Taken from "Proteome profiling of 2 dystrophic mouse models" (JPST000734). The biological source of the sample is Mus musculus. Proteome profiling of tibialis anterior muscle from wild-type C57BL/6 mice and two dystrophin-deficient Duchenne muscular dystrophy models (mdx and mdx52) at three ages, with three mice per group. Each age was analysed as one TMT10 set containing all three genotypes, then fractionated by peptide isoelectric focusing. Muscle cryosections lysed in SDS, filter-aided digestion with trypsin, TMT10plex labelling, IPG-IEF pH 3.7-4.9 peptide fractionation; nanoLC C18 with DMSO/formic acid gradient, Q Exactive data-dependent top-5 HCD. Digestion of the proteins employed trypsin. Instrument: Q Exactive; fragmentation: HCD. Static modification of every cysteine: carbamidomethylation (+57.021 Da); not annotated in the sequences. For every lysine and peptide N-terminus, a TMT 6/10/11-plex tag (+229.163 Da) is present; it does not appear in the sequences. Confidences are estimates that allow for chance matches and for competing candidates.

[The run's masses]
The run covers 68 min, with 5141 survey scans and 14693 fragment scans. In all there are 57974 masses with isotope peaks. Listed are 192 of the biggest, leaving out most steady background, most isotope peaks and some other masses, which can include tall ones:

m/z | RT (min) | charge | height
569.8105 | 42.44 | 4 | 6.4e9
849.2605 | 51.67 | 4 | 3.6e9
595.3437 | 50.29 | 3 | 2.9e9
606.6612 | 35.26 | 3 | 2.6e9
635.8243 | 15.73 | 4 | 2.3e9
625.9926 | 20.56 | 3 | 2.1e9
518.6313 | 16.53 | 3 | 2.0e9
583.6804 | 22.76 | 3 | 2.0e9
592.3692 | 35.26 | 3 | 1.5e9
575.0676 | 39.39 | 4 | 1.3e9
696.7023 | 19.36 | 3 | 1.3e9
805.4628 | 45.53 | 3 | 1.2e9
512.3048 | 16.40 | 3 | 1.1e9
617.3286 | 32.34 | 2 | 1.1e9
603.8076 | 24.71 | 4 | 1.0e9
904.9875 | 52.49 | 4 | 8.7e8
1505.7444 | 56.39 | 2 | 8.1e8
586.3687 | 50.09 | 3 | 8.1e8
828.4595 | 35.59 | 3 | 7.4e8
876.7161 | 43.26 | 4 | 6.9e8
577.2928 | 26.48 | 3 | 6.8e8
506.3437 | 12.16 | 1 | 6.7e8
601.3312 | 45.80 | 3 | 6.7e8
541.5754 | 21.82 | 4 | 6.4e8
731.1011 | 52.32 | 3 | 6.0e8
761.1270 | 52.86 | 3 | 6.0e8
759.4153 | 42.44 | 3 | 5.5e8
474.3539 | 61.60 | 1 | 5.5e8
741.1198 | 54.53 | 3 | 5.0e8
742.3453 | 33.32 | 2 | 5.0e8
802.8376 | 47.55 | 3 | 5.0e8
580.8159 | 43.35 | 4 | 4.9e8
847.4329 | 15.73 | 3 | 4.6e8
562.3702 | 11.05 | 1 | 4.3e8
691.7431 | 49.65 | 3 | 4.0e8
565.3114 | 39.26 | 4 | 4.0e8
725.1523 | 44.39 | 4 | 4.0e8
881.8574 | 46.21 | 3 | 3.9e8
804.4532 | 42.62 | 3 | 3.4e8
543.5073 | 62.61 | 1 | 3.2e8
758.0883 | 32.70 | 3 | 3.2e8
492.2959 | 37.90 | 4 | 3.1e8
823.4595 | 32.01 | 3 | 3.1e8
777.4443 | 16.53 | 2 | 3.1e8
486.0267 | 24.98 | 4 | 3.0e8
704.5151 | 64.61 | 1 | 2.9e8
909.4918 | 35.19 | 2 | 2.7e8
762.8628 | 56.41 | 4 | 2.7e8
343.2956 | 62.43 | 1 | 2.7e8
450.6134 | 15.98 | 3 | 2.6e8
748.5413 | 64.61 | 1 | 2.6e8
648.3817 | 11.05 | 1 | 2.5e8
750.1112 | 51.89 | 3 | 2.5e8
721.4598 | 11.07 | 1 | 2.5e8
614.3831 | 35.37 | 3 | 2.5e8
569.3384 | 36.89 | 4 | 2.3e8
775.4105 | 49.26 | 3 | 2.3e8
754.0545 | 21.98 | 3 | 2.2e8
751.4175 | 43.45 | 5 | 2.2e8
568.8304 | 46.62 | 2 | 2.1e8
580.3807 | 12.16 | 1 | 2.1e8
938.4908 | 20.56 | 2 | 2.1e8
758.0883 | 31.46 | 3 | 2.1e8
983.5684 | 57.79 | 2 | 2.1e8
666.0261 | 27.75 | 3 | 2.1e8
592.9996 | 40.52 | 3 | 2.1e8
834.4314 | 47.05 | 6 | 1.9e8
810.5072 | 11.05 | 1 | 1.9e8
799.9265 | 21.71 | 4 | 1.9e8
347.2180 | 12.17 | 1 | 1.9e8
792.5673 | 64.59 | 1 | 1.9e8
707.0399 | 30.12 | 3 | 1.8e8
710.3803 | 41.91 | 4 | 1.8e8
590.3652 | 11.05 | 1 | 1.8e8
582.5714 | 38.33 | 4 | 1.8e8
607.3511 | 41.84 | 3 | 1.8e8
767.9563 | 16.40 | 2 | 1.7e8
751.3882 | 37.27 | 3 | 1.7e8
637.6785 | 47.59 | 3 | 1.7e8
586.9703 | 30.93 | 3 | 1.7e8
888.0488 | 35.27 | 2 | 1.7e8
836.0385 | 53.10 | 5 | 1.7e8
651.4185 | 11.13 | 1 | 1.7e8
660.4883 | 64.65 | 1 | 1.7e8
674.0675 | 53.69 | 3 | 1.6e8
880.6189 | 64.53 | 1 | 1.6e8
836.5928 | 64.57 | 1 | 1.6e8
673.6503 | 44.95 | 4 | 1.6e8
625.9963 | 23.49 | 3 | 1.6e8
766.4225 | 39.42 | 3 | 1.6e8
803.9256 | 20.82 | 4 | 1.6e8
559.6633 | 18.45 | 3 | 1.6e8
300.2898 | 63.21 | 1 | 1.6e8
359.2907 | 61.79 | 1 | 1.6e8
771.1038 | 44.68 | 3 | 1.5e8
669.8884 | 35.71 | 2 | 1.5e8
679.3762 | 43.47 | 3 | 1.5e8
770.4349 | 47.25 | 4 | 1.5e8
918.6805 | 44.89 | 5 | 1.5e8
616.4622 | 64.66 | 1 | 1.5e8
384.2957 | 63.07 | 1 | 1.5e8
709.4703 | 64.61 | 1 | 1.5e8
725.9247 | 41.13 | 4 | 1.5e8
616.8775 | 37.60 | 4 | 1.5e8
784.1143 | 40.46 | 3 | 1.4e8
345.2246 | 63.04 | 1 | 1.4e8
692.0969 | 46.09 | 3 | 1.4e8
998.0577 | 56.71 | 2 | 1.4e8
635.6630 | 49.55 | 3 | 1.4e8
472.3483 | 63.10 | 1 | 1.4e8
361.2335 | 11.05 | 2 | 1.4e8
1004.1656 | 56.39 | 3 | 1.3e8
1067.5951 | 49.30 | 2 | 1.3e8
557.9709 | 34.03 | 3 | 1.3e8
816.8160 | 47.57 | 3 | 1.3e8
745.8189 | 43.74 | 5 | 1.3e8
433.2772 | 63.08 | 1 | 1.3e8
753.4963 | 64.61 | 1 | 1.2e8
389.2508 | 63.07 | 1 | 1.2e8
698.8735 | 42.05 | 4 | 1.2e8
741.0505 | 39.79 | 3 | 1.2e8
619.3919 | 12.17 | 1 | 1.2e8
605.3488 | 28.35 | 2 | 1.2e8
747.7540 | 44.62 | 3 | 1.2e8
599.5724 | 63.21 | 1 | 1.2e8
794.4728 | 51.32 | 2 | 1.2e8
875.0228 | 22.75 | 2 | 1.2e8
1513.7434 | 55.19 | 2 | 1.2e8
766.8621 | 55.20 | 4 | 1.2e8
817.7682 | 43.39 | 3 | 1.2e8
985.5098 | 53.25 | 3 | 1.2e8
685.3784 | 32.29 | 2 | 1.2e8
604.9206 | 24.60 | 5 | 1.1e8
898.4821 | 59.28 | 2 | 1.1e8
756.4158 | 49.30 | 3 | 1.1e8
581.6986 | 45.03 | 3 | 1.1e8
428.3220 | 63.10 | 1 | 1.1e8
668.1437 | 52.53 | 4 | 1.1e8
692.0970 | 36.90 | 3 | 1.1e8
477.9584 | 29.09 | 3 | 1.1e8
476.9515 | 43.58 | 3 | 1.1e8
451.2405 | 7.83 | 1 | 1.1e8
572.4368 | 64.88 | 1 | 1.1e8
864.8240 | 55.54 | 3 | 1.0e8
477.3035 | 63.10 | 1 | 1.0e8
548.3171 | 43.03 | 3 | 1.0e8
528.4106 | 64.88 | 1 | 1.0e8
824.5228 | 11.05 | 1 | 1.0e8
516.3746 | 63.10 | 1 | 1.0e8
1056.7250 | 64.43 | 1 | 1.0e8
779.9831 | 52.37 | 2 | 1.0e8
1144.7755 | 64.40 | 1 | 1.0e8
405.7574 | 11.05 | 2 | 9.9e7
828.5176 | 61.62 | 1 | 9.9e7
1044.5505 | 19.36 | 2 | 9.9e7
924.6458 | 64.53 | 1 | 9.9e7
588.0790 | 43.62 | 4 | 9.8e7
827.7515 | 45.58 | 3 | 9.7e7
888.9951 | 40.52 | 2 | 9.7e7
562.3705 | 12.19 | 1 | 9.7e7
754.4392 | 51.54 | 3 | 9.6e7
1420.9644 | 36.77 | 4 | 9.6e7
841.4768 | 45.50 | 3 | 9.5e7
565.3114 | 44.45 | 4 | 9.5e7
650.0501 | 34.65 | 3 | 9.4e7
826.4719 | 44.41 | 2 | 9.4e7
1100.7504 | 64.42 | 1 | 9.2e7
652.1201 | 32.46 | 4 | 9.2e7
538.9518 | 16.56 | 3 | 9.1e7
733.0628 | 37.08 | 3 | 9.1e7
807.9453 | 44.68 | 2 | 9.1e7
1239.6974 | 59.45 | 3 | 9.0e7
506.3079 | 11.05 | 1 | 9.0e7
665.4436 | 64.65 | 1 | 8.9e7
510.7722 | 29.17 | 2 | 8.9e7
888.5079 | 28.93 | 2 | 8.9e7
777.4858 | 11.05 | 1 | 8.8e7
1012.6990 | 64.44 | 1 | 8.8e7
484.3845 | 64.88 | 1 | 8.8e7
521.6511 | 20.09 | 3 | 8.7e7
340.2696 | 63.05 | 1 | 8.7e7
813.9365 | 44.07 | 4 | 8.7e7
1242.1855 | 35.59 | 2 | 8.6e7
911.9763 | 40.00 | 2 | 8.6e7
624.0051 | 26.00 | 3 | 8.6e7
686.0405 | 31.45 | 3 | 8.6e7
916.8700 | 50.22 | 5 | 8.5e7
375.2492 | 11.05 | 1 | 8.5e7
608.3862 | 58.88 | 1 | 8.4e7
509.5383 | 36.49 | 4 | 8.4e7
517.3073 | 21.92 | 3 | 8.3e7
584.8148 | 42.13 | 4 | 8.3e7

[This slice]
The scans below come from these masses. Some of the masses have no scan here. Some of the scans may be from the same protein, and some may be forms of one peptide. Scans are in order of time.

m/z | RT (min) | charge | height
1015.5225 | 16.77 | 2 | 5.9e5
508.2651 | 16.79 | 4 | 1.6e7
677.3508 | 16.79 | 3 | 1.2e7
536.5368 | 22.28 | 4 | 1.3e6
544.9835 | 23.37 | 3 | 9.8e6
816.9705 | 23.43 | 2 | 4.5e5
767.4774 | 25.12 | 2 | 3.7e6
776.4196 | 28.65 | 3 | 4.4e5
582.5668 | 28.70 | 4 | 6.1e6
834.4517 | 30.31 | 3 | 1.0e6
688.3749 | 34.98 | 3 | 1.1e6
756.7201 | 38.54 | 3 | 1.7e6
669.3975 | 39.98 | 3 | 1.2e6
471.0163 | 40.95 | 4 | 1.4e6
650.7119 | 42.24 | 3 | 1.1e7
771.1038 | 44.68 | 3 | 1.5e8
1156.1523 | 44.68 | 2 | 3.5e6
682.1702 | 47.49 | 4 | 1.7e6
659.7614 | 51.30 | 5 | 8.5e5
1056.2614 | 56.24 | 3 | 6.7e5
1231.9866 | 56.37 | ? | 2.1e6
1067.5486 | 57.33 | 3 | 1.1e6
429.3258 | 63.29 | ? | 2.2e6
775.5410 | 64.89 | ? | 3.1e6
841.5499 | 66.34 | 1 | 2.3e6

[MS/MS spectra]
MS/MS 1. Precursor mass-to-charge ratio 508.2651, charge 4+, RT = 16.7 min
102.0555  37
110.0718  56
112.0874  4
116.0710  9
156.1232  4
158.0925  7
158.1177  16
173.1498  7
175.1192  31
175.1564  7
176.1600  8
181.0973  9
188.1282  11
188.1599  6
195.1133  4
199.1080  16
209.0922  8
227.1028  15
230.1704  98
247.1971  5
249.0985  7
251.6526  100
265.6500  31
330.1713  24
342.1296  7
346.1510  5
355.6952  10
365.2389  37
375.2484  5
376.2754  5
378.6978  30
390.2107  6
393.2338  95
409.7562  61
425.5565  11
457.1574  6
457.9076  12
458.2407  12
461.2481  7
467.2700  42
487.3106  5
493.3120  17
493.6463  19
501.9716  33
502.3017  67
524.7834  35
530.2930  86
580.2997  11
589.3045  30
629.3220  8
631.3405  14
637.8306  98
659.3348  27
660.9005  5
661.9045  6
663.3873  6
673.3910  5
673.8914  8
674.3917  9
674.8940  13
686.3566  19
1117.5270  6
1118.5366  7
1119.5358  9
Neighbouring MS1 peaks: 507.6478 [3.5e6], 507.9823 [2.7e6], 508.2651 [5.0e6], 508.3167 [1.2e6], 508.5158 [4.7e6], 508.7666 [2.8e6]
Top hit: YHEPPEDDKASQR
Posterior probability: 99%
From: Calsequestrin-1 (Casq1, O09165)
Matched peaks: 230.1704 is whole tag, 637.8306 is y9++, 393.2338 is b1, 530.2930 is b2, 502.3017 is a2, 409.7562 is y5++, 110.0718 is imm H, 467.2700 is y6++, 365.2389 is a1, 102.0555 is imm E, 524.7834 is y7++, 175.1192 is y1, 265.6500 is b2++, 589.3045 is y8++, 378.6978 is b4++, 659.3348 is b3, 330.1713 is b3++, 686.3566 is y10++, 199.1080 is internal-EP-CO, 227.1028 is internal-EP, 631.3405 is a3, 458.2407 is y10+++ isotope, 457.9076 is y10+++, 580.2997 is y8-H2O++, 425.5565 is y9+++, 629.3220 is y9-NH3++, 209.0922 is internal-EP-H2O, 461.2481 is y4, 158.0925 is y1-NH3, 342.1296 is internal-PED, 390.2107 is y3, 457.1574 is internal-PEDD, 195.1133 is internal-PP, 112.0874 is imm R-NH3

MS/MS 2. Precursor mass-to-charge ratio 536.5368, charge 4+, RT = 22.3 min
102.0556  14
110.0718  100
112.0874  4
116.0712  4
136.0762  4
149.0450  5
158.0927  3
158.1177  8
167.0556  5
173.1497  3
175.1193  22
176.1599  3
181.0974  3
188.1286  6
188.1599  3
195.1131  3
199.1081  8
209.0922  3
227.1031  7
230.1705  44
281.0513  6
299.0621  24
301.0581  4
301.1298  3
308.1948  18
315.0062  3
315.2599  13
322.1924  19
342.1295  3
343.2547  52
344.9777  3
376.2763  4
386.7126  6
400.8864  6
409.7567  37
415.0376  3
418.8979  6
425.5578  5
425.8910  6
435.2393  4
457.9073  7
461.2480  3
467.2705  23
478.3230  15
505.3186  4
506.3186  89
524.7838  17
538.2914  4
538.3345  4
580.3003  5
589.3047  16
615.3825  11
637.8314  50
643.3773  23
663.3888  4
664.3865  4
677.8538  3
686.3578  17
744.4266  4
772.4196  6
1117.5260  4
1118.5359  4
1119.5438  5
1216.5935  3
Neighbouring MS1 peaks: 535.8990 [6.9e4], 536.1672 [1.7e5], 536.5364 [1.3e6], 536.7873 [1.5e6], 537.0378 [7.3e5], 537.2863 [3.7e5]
Relative to scan 1, this peptide measures about 113.09 Da heavier. Shared peaks include that scan's y5++, y6++, y7++, y8++, y9++, y9+++, y10++ and y10+++. Shifted by that mass, divided by the ion's charge: scan 1's b1 to 506.3186 (b2 here), b2 to 643.3773 (b3 here), b2++ to 322.1924 (b3++ here), b3 to 772.4196 (b4 here), b3++ to 386.7126 (b4++ here).
Top hit: LYHEPPEDDKASQR
Posterior probability: 99%
From: Calsequestrin-1 (Casq1, O09165)
Matched peaks: 110.0718 is imm H, 506.3186 is b2, 343.2547 is b1, 637.8314 is y9++, 230.1705 is whole tag, 409.7567 is y5++, 467.2705 is y6++, 643.3773 is b3, 175.1193 is y1, 322.1924 is b3++, 524.7838 is y7++, 686.3578 is y10++, 589.3047 is y8++, 478.3230 is a2, 102.0556 is imm E, 315.2599 is a1, 615.3825 is a3, 199.1081 is internal-EP-CO, 227.1031 is internal-EP, 457.9073 is y10+++, 772.4196 is b4, 386.7126 is b4++, 425.8910 is y9+++ isotope, 425.5578 is y9+++, 580.3003 is y8-H2O++, 435.2393 is b5++, 136.0762 is imm Y, 744.4266 is a4, 112.0874 is imm R-NH3, 158.0927 is y1-NH3, 461.2480 is y4, 342.1295 is internal-PED, 195.1131 is internal-PP, 209.0922 is internal-EP-H2O, 301.1298 is internal-YH

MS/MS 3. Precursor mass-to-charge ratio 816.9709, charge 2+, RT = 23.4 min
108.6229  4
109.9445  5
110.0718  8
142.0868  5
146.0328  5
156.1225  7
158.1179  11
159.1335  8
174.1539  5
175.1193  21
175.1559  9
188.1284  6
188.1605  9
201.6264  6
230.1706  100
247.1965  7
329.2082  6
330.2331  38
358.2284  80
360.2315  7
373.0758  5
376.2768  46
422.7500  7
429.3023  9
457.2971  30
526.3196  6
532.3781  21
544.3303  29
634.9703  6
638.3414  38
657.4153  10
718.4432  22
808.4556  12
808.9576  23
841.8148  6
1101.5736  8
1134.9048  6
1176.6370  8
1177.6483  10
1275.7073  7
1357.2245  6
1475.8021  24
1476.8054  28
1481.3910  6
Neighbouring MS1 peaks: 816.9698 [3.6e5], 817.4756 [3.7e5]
Top hit: QVSIEEGERK
Posterior probability: 99%
From: Ras-related protein Rab-6A (Rab6a, P35279)
Matched peaks: 230.1706 is whole tag, 358.2284 is b1, 376.2768 is y1, 330.2331 is a1, 457.2971 is b2, 544.3303 is b3, 718.4432 is y4, 532.3781 is y2, 808.4556 is p-NH3++, 1177.6483 is y8 isotope, 657.4153 is b4, 429.3023 is a2, 1101.5736 is b8, 1176.6370 is y8, 1275.7073 is y9, 526.3196 is b3-H2O

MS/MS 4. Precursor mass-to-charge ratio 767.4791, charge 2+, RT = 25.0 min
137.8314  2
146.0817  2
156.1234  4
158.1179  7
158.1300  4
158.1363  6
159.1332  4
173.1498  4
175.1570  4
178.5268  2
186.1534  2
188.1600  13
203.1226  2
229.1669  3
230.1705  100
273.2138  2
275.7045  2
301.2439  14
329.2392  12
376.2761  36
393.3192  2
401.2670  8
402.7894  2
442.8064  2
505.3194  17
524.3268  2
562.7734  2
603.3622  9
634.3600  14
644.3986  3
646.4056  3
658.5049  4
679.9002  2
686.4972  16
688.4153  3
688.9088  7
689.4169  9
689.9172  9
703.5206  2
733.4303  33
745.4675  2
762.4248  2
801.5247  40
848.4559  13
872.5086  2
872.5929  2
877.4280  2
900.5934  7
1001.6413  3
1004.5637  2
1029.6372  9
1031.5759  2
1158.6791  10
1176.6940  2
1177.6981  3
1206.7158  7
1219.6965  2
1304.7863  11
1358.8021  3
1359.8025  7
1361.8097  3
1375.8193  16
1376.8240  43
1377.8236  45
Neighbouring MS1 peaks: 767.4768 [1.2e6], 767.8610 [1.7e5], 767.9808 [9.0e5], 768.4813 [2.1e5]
Top hit: VKDVEEK
Posterior probability: 99%
From: Choline-phosphate cytidylyltransferase A (Pcyt1a, P49586)
Matched peaks: 230.1705 is whole tag, 801.5247 is b3, 376.2761 is y1, 733.4303 is y4, 505.3194 is y2, 686.4972 is b2, 634.3600 is y3, 301.2439 is a1, 848.4559 is y5, 329.2392 is b1, 1158.6791 is b6, 1029.6372 is b5, 603.3622 is y6++, 900.5934 is b4, 658.5049 is a2, 1001.6413 is a5, 872.5929 is a4

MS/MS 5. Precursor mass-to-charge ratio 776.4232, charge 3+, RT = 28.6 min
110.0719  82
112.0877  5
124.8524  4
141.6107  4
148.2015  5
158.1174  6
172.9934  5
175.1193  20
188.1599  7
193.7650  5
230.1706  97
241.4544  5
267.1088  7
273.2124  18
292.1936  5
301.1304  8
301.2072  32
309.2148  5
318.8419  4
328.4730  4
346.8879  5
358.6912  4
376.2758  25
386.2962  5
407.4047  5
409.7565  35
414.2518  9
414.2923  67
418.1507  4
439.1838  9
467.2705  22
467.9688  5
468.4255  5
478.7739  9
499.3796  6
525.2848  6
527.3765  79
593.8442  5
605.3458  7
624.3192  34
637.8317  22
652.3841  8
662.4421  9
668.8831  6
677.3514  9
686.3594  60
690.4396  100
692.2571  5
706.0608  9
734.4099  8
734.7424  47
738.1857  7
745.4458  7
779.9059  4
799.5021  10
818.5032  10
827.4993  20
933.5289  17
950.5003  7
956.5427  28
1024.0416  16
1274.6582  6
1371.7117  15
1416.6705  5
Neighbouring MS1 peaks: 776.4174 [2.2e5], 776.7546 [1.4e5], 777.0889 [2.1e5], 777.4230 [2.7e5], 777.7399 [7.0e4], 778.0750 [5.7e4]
Compared with scan 2, this peptide measures about 184.13 Da heavier. The peaks in common include that scan's y1, y5++, y6++, y9++ and y10++. Shifted by that mass, divided by the ion's charge: that scan's b1 to 527.3765 (b3 here), b2 to 690.4396 (b4 here), b3 to 827.4993 (b5 here), b3++ to 414.2518 (b5++ here), b4 to 956.5427 (b6 here).
Top hit: ALLYHEPPEDDKASQR
Posterior probability: 99%
From: Calsequestrin-1 (Casq1, O09165)
Matched peaks: 690.4396 is b4, 230.1706 is whole tag, 110.0719 is imm H, 527.3765 is b3, 414.2923 is b2, 686.3594 is y10++, 409.7565 is y5++, 301.2072 is b1, 956.5427 is b6, 637.8317 is y9++, 467.2705 is y6++, 827.4993 is b5, 175.1193 is y1, 273.2124 is a1, 933.5289 is y6, 1371.7117 is y10, 799.5021 is a5, 818.5032 is y5, 662.4421 is a4, 414.2518 is b5++, 677.3514 is y10-H2O++, 439.1838 is internal-PPED, 478.7739 is b6++, 301.1304 is internal-YH, 267.1088 is internal-HE, 1274.6582 is y9, 499.3796 is a3, 386.2962 is a2, 112.0877 is imm R-NH3

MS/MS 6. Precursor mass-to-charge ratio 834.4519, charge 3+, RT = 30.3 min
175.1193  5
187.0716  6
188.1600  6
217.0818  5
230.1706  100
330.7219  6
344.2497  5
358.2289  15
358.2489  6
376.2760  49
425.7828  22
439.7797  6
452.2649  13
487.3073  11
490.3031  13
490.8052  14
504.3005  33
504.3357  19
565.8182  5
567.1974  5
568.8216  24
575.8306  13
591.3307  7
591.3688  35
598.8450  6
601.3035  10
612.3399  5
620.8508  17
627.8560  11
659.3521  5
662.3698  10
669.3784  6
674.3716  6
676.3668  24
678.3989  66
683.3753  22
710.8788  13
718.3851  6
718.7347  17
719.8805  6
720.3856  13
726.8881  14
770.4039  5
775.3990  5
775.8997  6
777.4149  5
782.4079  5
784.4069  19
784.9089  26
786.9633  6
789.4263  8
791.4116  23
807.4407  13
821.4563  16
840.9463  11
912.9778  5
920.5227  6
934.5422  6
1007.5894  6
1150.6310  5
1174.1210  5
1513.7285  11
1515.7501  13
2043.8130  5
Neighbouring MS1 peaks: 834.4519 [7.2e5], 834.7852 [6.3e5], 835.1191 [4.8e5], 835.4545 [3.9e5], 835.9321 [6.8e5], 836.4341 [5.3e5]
Top hit: QKYEESQSE(+14.02)LESSQK
Posterior probability: 45%
Close rivals: QKYEESQSELE(+14.02)SSQK (confidence 40%)
Too few site-determining ions to place the modification firmly.
From: Myosin-6 (Myh6, Q02566) (or a close relative)
Matched peaks, taking the likeliest candidate: 230.1706 is whole tag, 678.3989 is y4, 376.2760 is y1, 591.3688 is y3, 504.3005 is b4++, 568.8216 is b5++, 676.3668 is b7++, 791.4116 is b9++, 504.3357 is y2, 358.2289 is b1, 807.4407 is y5, 710.8788 is b8-H2O++, 487.3073 is y2-NH3, 789.4263 is y5-H2O, 719.8805 is b8++, 1007.5894 is b4, 439.7797 is b3++, 920.5227 is y6, 358.2489 is b2++, 782.4079 is b9-H2O++, 612.3399 is b6++, 217.0818 is internal-ES

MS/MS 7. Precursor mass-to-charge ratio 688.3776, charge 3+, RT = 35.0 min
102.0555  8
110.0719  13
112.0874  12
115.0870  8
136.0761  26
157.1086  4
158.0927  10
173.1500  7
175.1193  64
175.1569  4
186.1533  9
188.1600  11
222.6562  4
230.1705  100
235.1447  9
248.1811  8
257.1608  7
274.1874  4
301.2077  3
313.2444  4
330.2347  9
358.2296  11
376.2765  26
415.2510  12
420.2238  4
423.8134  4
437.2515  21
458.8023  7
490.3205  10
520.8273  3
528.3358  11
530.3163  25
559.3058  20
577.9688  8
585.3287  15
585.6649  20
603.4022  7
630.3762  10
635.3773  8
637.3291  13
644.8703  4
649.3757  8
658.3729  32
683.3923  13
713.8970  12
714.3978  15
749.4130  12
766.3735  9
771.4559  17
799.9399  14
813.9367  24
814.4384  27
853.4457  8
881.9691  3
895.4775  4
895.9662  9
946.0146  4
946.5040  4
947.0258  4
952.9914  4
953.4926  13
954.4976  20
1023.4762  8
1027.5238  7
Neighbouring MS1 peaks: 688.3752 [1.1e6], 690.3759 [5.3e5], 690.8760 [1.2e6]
Top hit: QGSGVILRQEEAEYVR
Posterior probability: 99%
From: Adapter molecule crk (Crk, Q64010)
Matched peaks: 230.1705 is whole tag, 175.1193 is y1, 658.3729 is b5, 814.4384 is b13++ isotope, 136.0761 is imm Y, 813.9367 is b13++, 437.2515 is y3, 559.3058 is b4, 771.4559 is b6, 714.3978 is b11++ isotope, 637.3291 is y5, 713.8970 is b11++, 415.2510 is b2, 749.4130 is b12++, 112.0874 is imm R-NH3, 358.2296 is b1, 630.3762 is a5, 158.0927 is y1-NH3, 766.3735 is y6, 330.2347 is a1, 102.0555 is imm E, 649.3757 is b10++, 853.4457 is y15++, 1023.4762 is y8, 257.1608 is y2-NH3, 420.2238 is y3-NH3, 157.1086 is y1-H2O, 274.1874 is y2, 520.8273 is b8++

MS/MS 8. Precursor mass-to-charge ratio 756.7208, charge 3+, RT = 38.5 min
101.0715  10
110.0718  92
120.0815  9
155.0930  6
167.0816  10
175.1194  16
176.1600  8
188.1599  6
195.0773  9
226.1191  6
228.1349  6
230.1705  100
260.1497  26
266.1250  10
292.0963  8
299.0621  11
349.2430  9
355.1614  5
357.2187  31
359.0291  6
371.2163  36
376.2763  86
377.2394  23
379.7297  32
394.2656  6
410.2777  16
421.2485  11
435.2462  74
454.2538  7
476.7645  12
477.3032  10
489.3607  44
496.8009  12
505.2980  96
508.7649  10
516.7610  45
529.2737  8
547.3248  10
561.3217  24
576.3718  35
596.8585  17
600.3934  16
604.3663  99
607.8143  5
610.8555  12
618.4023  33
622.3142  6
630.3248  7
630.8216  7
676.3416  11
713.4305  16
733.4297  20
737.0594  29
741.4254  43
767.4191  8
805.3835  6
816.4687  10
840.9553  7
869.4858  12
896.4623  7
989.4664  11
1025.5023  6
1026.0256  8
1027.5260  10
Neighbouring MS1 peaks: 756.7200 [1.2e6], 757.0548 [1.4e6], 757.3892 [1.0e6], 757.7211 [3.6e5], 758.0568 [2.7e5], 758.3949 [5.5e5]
Top hit: FQVHQM(+15.99)LNEM(+31.99)DELK
Posterior probability: 90%
From: AMP deaminase 1 (Ampd1, Q3V1D3)
Matched peaks: 230.1705 is whole tag, 604.3663 is b3, 505.2980 is b2, 110.0718 is imm H, 376.2763 is y1, 435.2462 is b5++, 489.3607 is y2, 741.4254 is b4, 371.2163 is b4++, 576.3718 is a3, 618.4023 is y3, 377.2394 is b1, 733.4297 is y4, 713.4305 is a4, 600.3934 is y3-H2O, 869.4858 is b5, 477.3032 is a2, 508.7649 is b6++, 101.0715 is imm Q, 266.1250 is internal-HQ, 120.0815 is imm F, 349.2430 is a1, 896.4623 is y5, 228.1349 is internal-QV, 1025.5023 is y6

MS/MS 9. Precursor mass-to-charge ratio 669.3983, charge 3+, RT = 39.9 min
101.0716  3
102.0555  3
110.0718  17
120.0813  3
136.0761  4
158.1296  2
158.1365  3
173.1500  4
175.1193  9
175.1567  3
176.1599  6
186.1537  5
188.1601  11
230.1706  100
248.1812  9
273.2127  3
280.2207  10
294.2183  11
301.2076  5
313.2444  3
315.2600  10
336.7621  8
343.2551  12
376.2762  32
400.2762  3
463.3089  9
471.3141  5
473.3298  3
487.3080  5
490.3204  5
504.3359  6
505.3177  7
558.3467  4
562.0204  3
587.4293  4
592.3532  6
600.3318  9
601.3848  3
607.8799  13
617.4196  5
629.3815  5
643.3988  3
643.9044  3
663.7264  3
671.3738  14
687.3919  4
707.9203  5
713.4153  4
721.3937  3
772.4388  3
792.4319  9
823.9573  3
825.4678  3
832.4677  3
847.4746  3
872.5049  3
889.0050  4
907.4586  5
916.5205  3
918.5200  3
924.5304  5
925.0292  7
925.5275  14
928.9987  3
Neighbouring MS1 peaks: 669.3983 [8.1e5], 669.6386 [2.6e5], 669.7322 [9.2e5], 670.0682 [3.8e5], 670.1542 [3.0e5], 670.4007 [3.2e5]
Top hit: IQSALKDAEESK
Posterior probability: 99%
From: RAD50-interacting protein 1 (Rint1, Q8BZ36)
Matched peaks: 230.1706 is whole tag, 376.2762 is y1, 607.8799 is b7++, 343.2551 is b1, 315.2600 is a1, 792.4319 is y5, 463.3089 is y2, 592.3532 is y3, 907.4586 is y6, 707.9203 is b9++, 471.3141 is b2, 629.3815 is b4, 558.3467 is b3, 721.3937 is y4, 663.7264 is p-NH3+++, 772.4388 is b10++, 102.0555 is imm E, 643.9044 is b8++ isotope, 832.4677 is y11++, 823.9573 is y11-NH3++, 643.3988 is b8++, 601.3848 is a4, 101.0716 is imm Q

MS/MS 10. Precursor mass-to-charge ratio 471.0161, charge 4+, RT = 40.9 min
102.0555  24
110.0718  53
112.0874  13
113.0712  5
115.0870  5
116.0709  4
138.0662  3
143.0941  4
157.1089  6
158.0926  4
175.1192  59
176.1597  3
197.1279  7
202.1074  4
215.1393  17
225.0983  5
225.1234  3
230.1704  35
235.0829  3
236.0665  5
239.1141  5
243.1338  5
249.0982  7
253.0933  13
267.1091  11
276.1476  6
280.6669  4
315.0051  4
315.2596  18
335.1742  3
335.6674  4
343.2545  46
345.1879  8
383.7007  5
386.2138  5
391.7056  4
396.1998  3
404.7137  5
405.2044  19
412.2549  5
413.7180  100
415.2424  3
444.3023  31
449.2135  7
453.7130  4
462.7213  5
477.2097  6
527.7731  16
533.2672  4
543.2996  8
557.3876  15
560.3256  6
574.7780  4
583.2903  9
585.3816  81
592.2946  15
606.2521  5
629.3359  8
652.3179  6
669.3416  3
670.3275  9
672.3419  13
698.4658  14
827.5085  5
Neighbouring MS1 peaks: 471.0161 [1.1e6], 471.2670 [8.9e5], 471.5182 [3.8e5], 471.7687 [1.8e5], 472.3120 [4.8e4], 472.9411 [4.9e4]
Top hit: LELLELDHEQTRR
Posterior probability: 99%
From: Protein bicaudal D homolog 2 (Bicd2, Q921C5)
Matched peaks: 413.7180 is y6++, 585.3816 is b3, 175.1192 is y1, 110.0718 is imm H, 343.2545 is b1, 230.1704 is whole tag, 444.3023 is a2, 102.0555 is imm E, 405.2044 is y6-NH3++, 315.2596 is a1, 215.1393 is internal-EL-CO, 527.7731 is y8++, 557.3876 is a3, 592.2946 is y9++, 698.4658 is b4, 253.0933 is internal-DH, 672.3419 is y5-NH3, 112.0874 is imm R-NH3, 267.1091 is internal-HE, 583.2903 is y9-H2O++, 543.2996 is y4-NH3, 345.1879 is y5++, 249.0982 is internal-HE-H2O, 276.1476 is y6+++, 560.3256 is y4, 157.1089 is y1-H2O, 225.0983 is internal-DH-CO, 404.7137 is y6-H2O++, 827.5085 is b5, 243.1338 is internal-EL, 462.7213 is y7-NH3++, 386.2138 is internal-QTR, 239.1141 is internal-HE-CO, 280.6669 is y4++, 158.0926 is y1-NH3, 415.2424 is y3-NH3, 225.1234 is internal-EL-H2O

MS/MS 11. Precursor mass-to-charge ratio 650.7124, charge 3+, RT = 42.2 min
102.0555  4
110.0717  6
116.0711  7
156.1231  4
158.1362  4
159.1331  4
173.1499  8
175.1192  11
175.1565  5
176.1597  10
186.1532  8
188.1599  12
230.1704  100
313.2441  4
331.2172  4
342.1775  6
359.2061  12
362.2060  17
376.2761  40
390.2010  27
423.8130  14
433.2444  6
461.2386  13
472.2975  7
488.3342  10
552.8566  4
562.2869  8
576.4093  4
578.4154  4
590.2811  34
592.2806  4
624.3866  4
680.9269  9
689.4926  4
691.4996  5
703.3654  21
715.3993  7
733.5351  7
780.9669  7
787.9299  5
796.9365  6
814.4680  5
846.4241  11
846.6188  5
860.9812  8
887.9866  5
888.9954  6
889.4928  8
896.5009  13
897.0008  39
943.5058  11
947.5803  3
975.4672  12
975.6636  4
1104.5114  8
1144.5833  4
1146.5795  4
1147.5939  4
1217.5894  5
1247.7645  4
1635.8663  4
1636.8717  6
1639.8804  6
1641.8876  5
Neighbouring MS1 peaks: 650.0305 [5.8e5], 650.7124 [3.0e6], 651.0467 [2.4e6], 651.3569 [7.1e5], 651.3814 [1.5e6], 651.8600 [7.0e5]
Top hit: LEQCNTELKK
Posterior probability: 25%
Close rivals: GGSSEQAEEIKK (confidence 20%)
More than one sequence is compatible with the scan.
Matched peaks, taking the likeliest candidate: 230.1704 is whole tag, 376.2761 is y1, 423.8130 is y3++, 488.3342 is y4++, 1104.5114 is b7, 472.2975 is b2, 733.5351 is y2, 846.6188 is y3, 787.9299 is b9++, 975.6636 is y4, 102.0555 is imm E

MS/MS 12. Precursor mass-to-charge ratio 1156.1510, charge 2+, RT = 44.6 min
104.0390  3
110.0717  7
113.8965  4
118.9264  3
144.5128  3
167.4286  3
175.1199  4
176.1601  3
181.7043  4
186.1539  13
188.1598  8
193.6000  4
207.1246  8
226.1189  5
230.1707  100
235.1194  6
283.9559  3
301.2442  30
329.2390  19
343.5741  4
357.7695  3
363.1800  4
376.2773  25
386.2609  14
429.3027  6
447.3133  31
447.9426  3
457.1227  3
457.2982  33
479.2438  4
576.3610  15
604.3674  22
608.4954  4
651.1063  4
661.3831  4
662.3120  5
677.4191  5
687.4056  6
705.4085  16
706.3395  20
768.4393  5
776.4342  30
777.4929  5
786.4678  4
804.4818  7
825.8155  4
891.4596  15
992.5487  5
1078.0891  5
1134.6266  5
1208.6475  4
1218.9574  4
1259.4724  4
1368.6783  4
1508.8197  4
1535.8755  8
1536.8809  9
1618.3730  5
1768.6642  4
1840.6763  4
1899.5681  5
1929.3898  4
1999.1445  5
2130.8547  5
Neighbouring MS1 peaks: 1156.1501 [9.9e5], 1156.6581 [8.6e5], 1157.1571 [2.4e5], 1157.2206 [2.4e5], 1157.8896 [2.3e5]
Top hit: VGAFTVVCKDAEEAK
Posterior probability: 99%
From: Aspartate aminotransferase, mitochondrial (Got2, P05202)
Matched peaks: 230.1707 is whole tag, 457.2982 is b3, 447.3133 is y2, 776.4342 is y5, 301.2442 is a1, 376.2773 is y1, 604.3674 is b4, 329.2390 is b1, 705.4085 is b5, 576.3610 is y3, 891.4596 is y6, 386.2609 is b2, 1536.8809 is b10 isotope, 1535.8755 is b10, 804.4818 is b6, 429.3027 is a3, 687.4056 is b5-H2O, 768.4393 is b10++, 677.4191 is a5, 786.4678 is b6-H2O

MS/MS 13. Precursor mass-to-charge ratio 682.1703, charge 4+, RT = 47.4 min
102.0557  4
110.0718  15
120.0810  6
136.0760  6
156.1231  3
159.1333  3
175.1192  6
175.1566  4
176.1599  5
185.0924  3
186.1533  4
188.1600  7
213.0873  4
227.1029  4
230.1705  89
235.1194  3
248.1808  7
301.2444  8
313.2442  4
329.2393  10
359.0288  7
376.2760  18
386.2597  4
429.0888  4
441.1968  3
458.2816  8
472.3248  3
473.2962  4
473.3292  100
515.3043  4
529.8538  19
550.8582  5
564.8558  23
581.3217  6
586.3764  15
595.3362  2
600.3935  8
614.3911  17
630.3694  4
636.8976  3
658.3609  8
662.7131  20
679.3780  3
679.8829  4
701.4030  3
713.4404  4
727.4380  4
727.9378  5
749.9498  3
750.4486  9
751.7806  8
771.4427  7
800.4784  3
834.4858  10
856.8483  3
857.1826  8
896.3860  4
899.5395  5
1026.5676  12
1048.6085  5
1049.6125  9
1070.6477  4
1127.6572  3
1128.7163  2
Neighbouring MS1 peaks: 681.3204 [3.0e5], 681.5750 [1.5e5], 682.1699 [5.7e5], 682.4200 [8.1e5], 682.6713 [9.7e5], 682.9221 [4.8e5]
Top hit: VEGE(+14.02)IKVPEVDIKDPK
Posterior probability: 90%
From: AHNAK nucleoprotein (Ahnak, E9Q616)
Matched peaks: 473.3292 is y2, 230.1705 is whole tag, 564.8558 is b6++, 529.8538 is y5++, 376.2760 is y1, 614.3911 is b7++, 586.3764 is internal-DIK, 329.2393 is b1, 834.4858 is b11++, 458.2816 is b2, 658.3609 is b4, 751.7806 is b14+++, 301.2444 is a1, 771.4427 is b5, 727.9378 is b9++ isotope, 515.3043 is b3, 213.0873 is internal-DP, 227.1029 is internal-PE, 727.4380 is b9++, 713.4404 is b13+++, 473.2962 is internal-KD, 630.3694 is a4, 102.0557 is imm E, 749.9498 is y9++, 701.4030 is internal-DIKD, 185.0924 is internal-DP-CO, 636.8976 is y7++, 441.1968 is internal-PEVD

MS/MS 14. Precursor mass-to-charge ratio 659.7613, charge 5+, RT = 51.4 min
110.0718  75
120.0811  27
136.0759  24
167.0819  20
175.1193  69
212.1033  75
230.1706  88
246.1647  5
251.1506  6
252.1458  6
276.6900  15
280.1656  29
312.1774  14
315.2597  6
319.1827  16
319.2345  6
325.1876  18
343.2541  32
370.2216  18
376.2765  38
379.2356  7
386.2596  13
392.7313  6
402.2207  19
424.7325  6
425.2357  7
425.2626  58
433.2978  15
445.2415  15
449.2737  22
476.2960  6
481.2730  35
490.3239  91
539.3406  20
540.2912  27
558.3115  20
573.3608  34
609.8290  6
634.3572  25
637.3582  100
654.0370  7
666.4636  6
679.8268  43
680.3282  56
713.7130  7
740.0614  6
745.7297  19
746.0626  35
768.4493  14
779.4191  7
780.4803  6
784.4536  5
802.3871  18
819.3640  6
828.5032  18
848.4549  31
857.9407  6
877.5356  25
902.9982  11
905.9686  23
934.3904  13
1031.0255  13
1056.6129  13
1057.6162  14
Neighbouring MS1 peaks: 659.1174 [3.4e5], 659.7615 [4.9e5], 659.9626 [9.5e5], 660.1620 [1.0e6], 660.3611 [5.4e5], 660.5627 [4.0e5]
Top hit: LFM(+15.99)PNLVPPKIPDGERVDFDDIHR
Posterior probability: 90%
From: Troponin T, cardiac muscle (Tnnt2, P50752)
Matched peaks: 637.3582 is b3, 490.3239 is b2, 230.1706 is whole tag, 212.1033 is internal-PN, 110.0718 is imm H, 175.1193 is y1, 425.2626 is y3, 680.3282 is y11++ isotope, 679.8268 is y11++, 746.0626 is y17+++ isotope, 573.3608 is b3-CH4SO, 343.2541 is b1, 848.4549 is b5, 120.0811 is imm F, 540.2912 is y4, 877.5356 is internal-PPKIPD, 745.7297 is y17+++, 802.3871 is y6, 325.1876 is internal-PNL, 312.1774 is y2, 315.2597 is a1, 780.4803 is internal-PKIPD, 251.1506 is internal-IH, 784.4536 is b5-CH4SO

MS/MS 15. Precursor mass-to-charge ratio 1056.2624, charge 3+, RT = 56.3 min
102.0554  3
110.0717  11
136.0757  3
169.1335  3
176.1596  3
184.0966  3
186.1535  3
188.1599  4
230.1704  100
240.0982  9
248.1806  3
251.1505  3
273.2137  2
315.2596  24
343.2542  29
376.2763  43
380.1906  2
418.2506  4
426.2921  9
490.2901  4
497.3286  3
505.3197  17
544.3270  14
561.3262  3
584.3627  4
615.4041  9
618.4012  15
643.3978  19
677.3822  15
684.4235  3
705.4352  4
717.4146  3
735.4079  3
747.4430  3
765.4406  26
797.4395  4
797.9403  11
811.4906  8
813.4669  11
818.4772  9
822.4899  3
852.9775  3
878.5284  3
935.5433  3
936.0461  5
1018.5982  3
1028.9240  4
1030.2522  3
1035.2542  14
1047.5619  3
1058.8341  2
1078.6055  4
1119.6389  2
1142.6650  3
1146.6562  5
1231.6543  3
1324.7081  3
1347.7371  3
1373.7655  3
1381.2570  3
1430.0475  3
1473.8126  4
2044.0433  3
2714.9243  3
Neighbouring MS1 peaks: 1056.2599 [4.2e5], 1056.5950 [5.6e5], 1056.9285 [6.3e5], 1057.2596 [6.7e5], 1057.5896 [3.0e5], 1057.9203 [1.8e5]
Top hit: LM(+15.99)ASTQPFKDIINNTSLAELEK
Posterior probability: 99%
From: Poly(A)-specific ribonuclease PARN (Parn, Q8VDG3)
Matched peaks: 230.1704 is whole tag, 376.2763 is y1, 343.2542 is b1, 315.2596 is a1, 505.3197 is y2, 618.4012 is y3, 813.4669 is b6-CH4SO, 426.2921 is b2-CH4SO, 818.4772 is y5, 584.3627 is b4-CH4SO, 490.2901 is b2, 797.4395 is b10++, 1347.7371 is y10, 497.3286 is b3-CH4SO, 1018.5982 is y7, 561.3262 is b3, 747.4430 is y4, 717.4146 is internal-PFKD, 102.0554 is imm E, 1119.6389 is y8

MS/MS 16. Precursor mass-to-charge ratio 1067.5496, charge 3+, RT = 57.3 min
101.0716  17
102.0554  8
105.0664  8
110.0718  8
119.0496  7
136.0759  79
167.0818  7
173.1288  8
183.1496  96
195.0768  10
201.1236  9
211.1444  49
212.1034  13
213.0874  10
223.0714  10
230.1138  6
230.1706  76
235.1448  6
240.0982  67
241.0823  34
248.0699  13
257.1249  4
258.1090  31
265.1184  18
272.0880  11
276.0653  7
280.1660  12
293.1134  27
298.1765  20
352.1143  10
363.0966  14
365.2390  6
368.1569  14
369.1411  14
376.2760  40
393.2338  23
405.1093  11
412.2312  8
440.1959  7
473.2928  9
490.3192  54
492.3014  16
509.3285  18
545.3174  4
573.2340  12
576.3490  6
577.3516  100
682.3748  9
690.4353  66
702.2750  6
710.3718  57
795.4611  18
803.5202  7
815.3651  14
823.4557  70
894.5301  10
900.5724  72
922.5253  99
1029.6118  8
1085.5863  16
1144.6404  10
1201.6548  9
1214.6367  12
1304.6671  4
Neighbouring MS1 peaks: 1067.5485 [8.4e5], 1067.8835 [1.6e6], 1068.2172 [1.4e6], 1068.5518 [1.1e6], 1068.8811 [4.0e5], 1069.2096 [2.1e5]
Top hit: YVW(+31.99)LVYEQEQPLSCDEPILSNK
Posterior probability: 90%
From: Phosphatidylethanolamine-binding protein 1 (Pebp1, P70296)
Matched peaks: 577.3516 is y3, 922.5253 is b5, 183.1496 is internal-PL-CO, 136.0759 is imm Y, 230.1706 is whole tag, 900.5724 is y6, 823.4557 is b4, 240.0982 is internal-EQ-H2O, 690.4353 is y4, 710.3718 is b3, 490.3192 is y2, 211.1444 is internal-PL, 376.2760 is y1, 258.1090 is internal-EQ, 293.1134 is internal-YE, 393.2338 is b1, 298.1765 is internal-PLS, 265.1184 is internal-YE-CO, 795.4611 is a4, 101.0716 is imm Q, 492.3014 is b2, 1085.5863 is b6, 363.0966 is internal-SCD, 248.0699 is internal-SC, 1214.6367 is b7, 573.2340 is internal-PLSCD, 280.1660 is internal-PLS-H2O, 405.1093 is internal-CDE, 1144.6404 is y8, 894.5301 is a5, 473.2928 is y2-NH3, 682.3748 is a3, 201.1236 is internal-LS, 1029.6118 is y7, 173.1288 is internal-LS-CO, 102.0554 is imm E, 803.5202 is y5, 276.0653 is internal-CD, 230.1138 is internal-EQ-CO, 365.2390 is a1, 702.2750 is internal-PLSCDE, 1304.6671 is y9

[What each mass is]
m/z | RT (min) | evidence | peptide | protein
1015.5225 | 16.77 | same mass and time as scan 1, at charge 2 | YHEPPEDDKASQR | Casq1
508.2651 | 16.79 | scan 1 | YHEPPEDDKASQR | Casq1
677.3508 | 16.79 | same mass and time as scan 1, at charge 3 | YHEPPEDDKASQR | Casq1
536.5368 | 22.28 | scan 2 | LYHEPPEDDKASQR | Casq1
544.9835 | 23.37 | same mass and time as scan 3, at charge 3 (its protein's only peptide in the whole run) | QVSIEEGERK | Rab6a (rests on one peptide)
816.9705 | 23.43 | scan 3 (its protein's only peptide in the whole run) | QVSIEEGERK | Rab6a (rests on one peptide)
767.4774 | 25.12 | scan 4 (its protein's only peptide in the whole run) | VKDVEEK | Pcyt1a (rests on one peptide)
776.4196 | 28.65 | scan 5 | ALLYHEPPEDDKASQR | Casq1
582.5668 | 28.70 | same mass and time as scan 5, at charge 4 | ALLYHEPPEDDKASQR | Casq1
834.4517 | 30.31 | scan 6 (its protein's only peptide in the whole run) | QKYEESQSE(+14.02)LESSQK (site uncertain) | Myh6 (or a close relative) (rests on one peptide)
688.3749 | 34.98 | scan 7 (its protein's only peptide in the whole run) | QGSGVILRQEEAEYVR | Crk (rests on one peptide)
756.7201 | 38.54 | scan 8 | FQVHQM(+15.99)LNEM(+31.99)DELK | Ampd1
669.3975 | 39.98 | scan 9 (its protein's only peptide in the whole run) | IQSALKDAEESK | Rint1 (rests on one peptide)
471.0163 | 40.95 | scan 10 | LELLELDHEQTRR | Bicd2
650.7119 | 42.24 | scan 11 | LEQCNTELKK (only a guess) | -
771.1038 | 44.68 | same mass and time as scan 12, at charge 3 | VGAFTVVCKDAEEAK | Got2
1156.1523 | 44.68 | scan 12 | VGAFTVVCKDAEEAK | Got2
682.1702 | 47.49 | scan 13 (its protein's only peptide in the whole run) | VEGE(+14.02)IKVPEVDIKDPK | Ahnak (rests on one peptide)
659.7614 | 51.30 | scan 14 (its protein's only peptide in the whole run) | LFM(+15.99)PNLVPPKIPDGERVDFDDIHR | Tnnt2 (rests on one peptide)
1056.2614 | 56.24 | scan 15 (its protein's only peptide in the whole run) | LM(+15.99)ASTQPFKDIINNTSLAELEK | Parn (rests on one peptide)
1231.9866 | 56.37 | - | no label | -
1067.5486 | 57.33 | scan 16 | YVW(+31.99)LVYEQEQPLSCDEPILSNK | Pebp1
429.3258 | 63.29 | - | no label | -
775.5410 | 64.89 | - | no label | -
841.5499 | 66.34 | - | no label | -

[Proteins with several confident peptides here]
- Scans 1, 2 and 5: 3 peptides of Calsequestrin-1 (Casq1, O09165). These scans cover residues 68-83 of its 405 residues.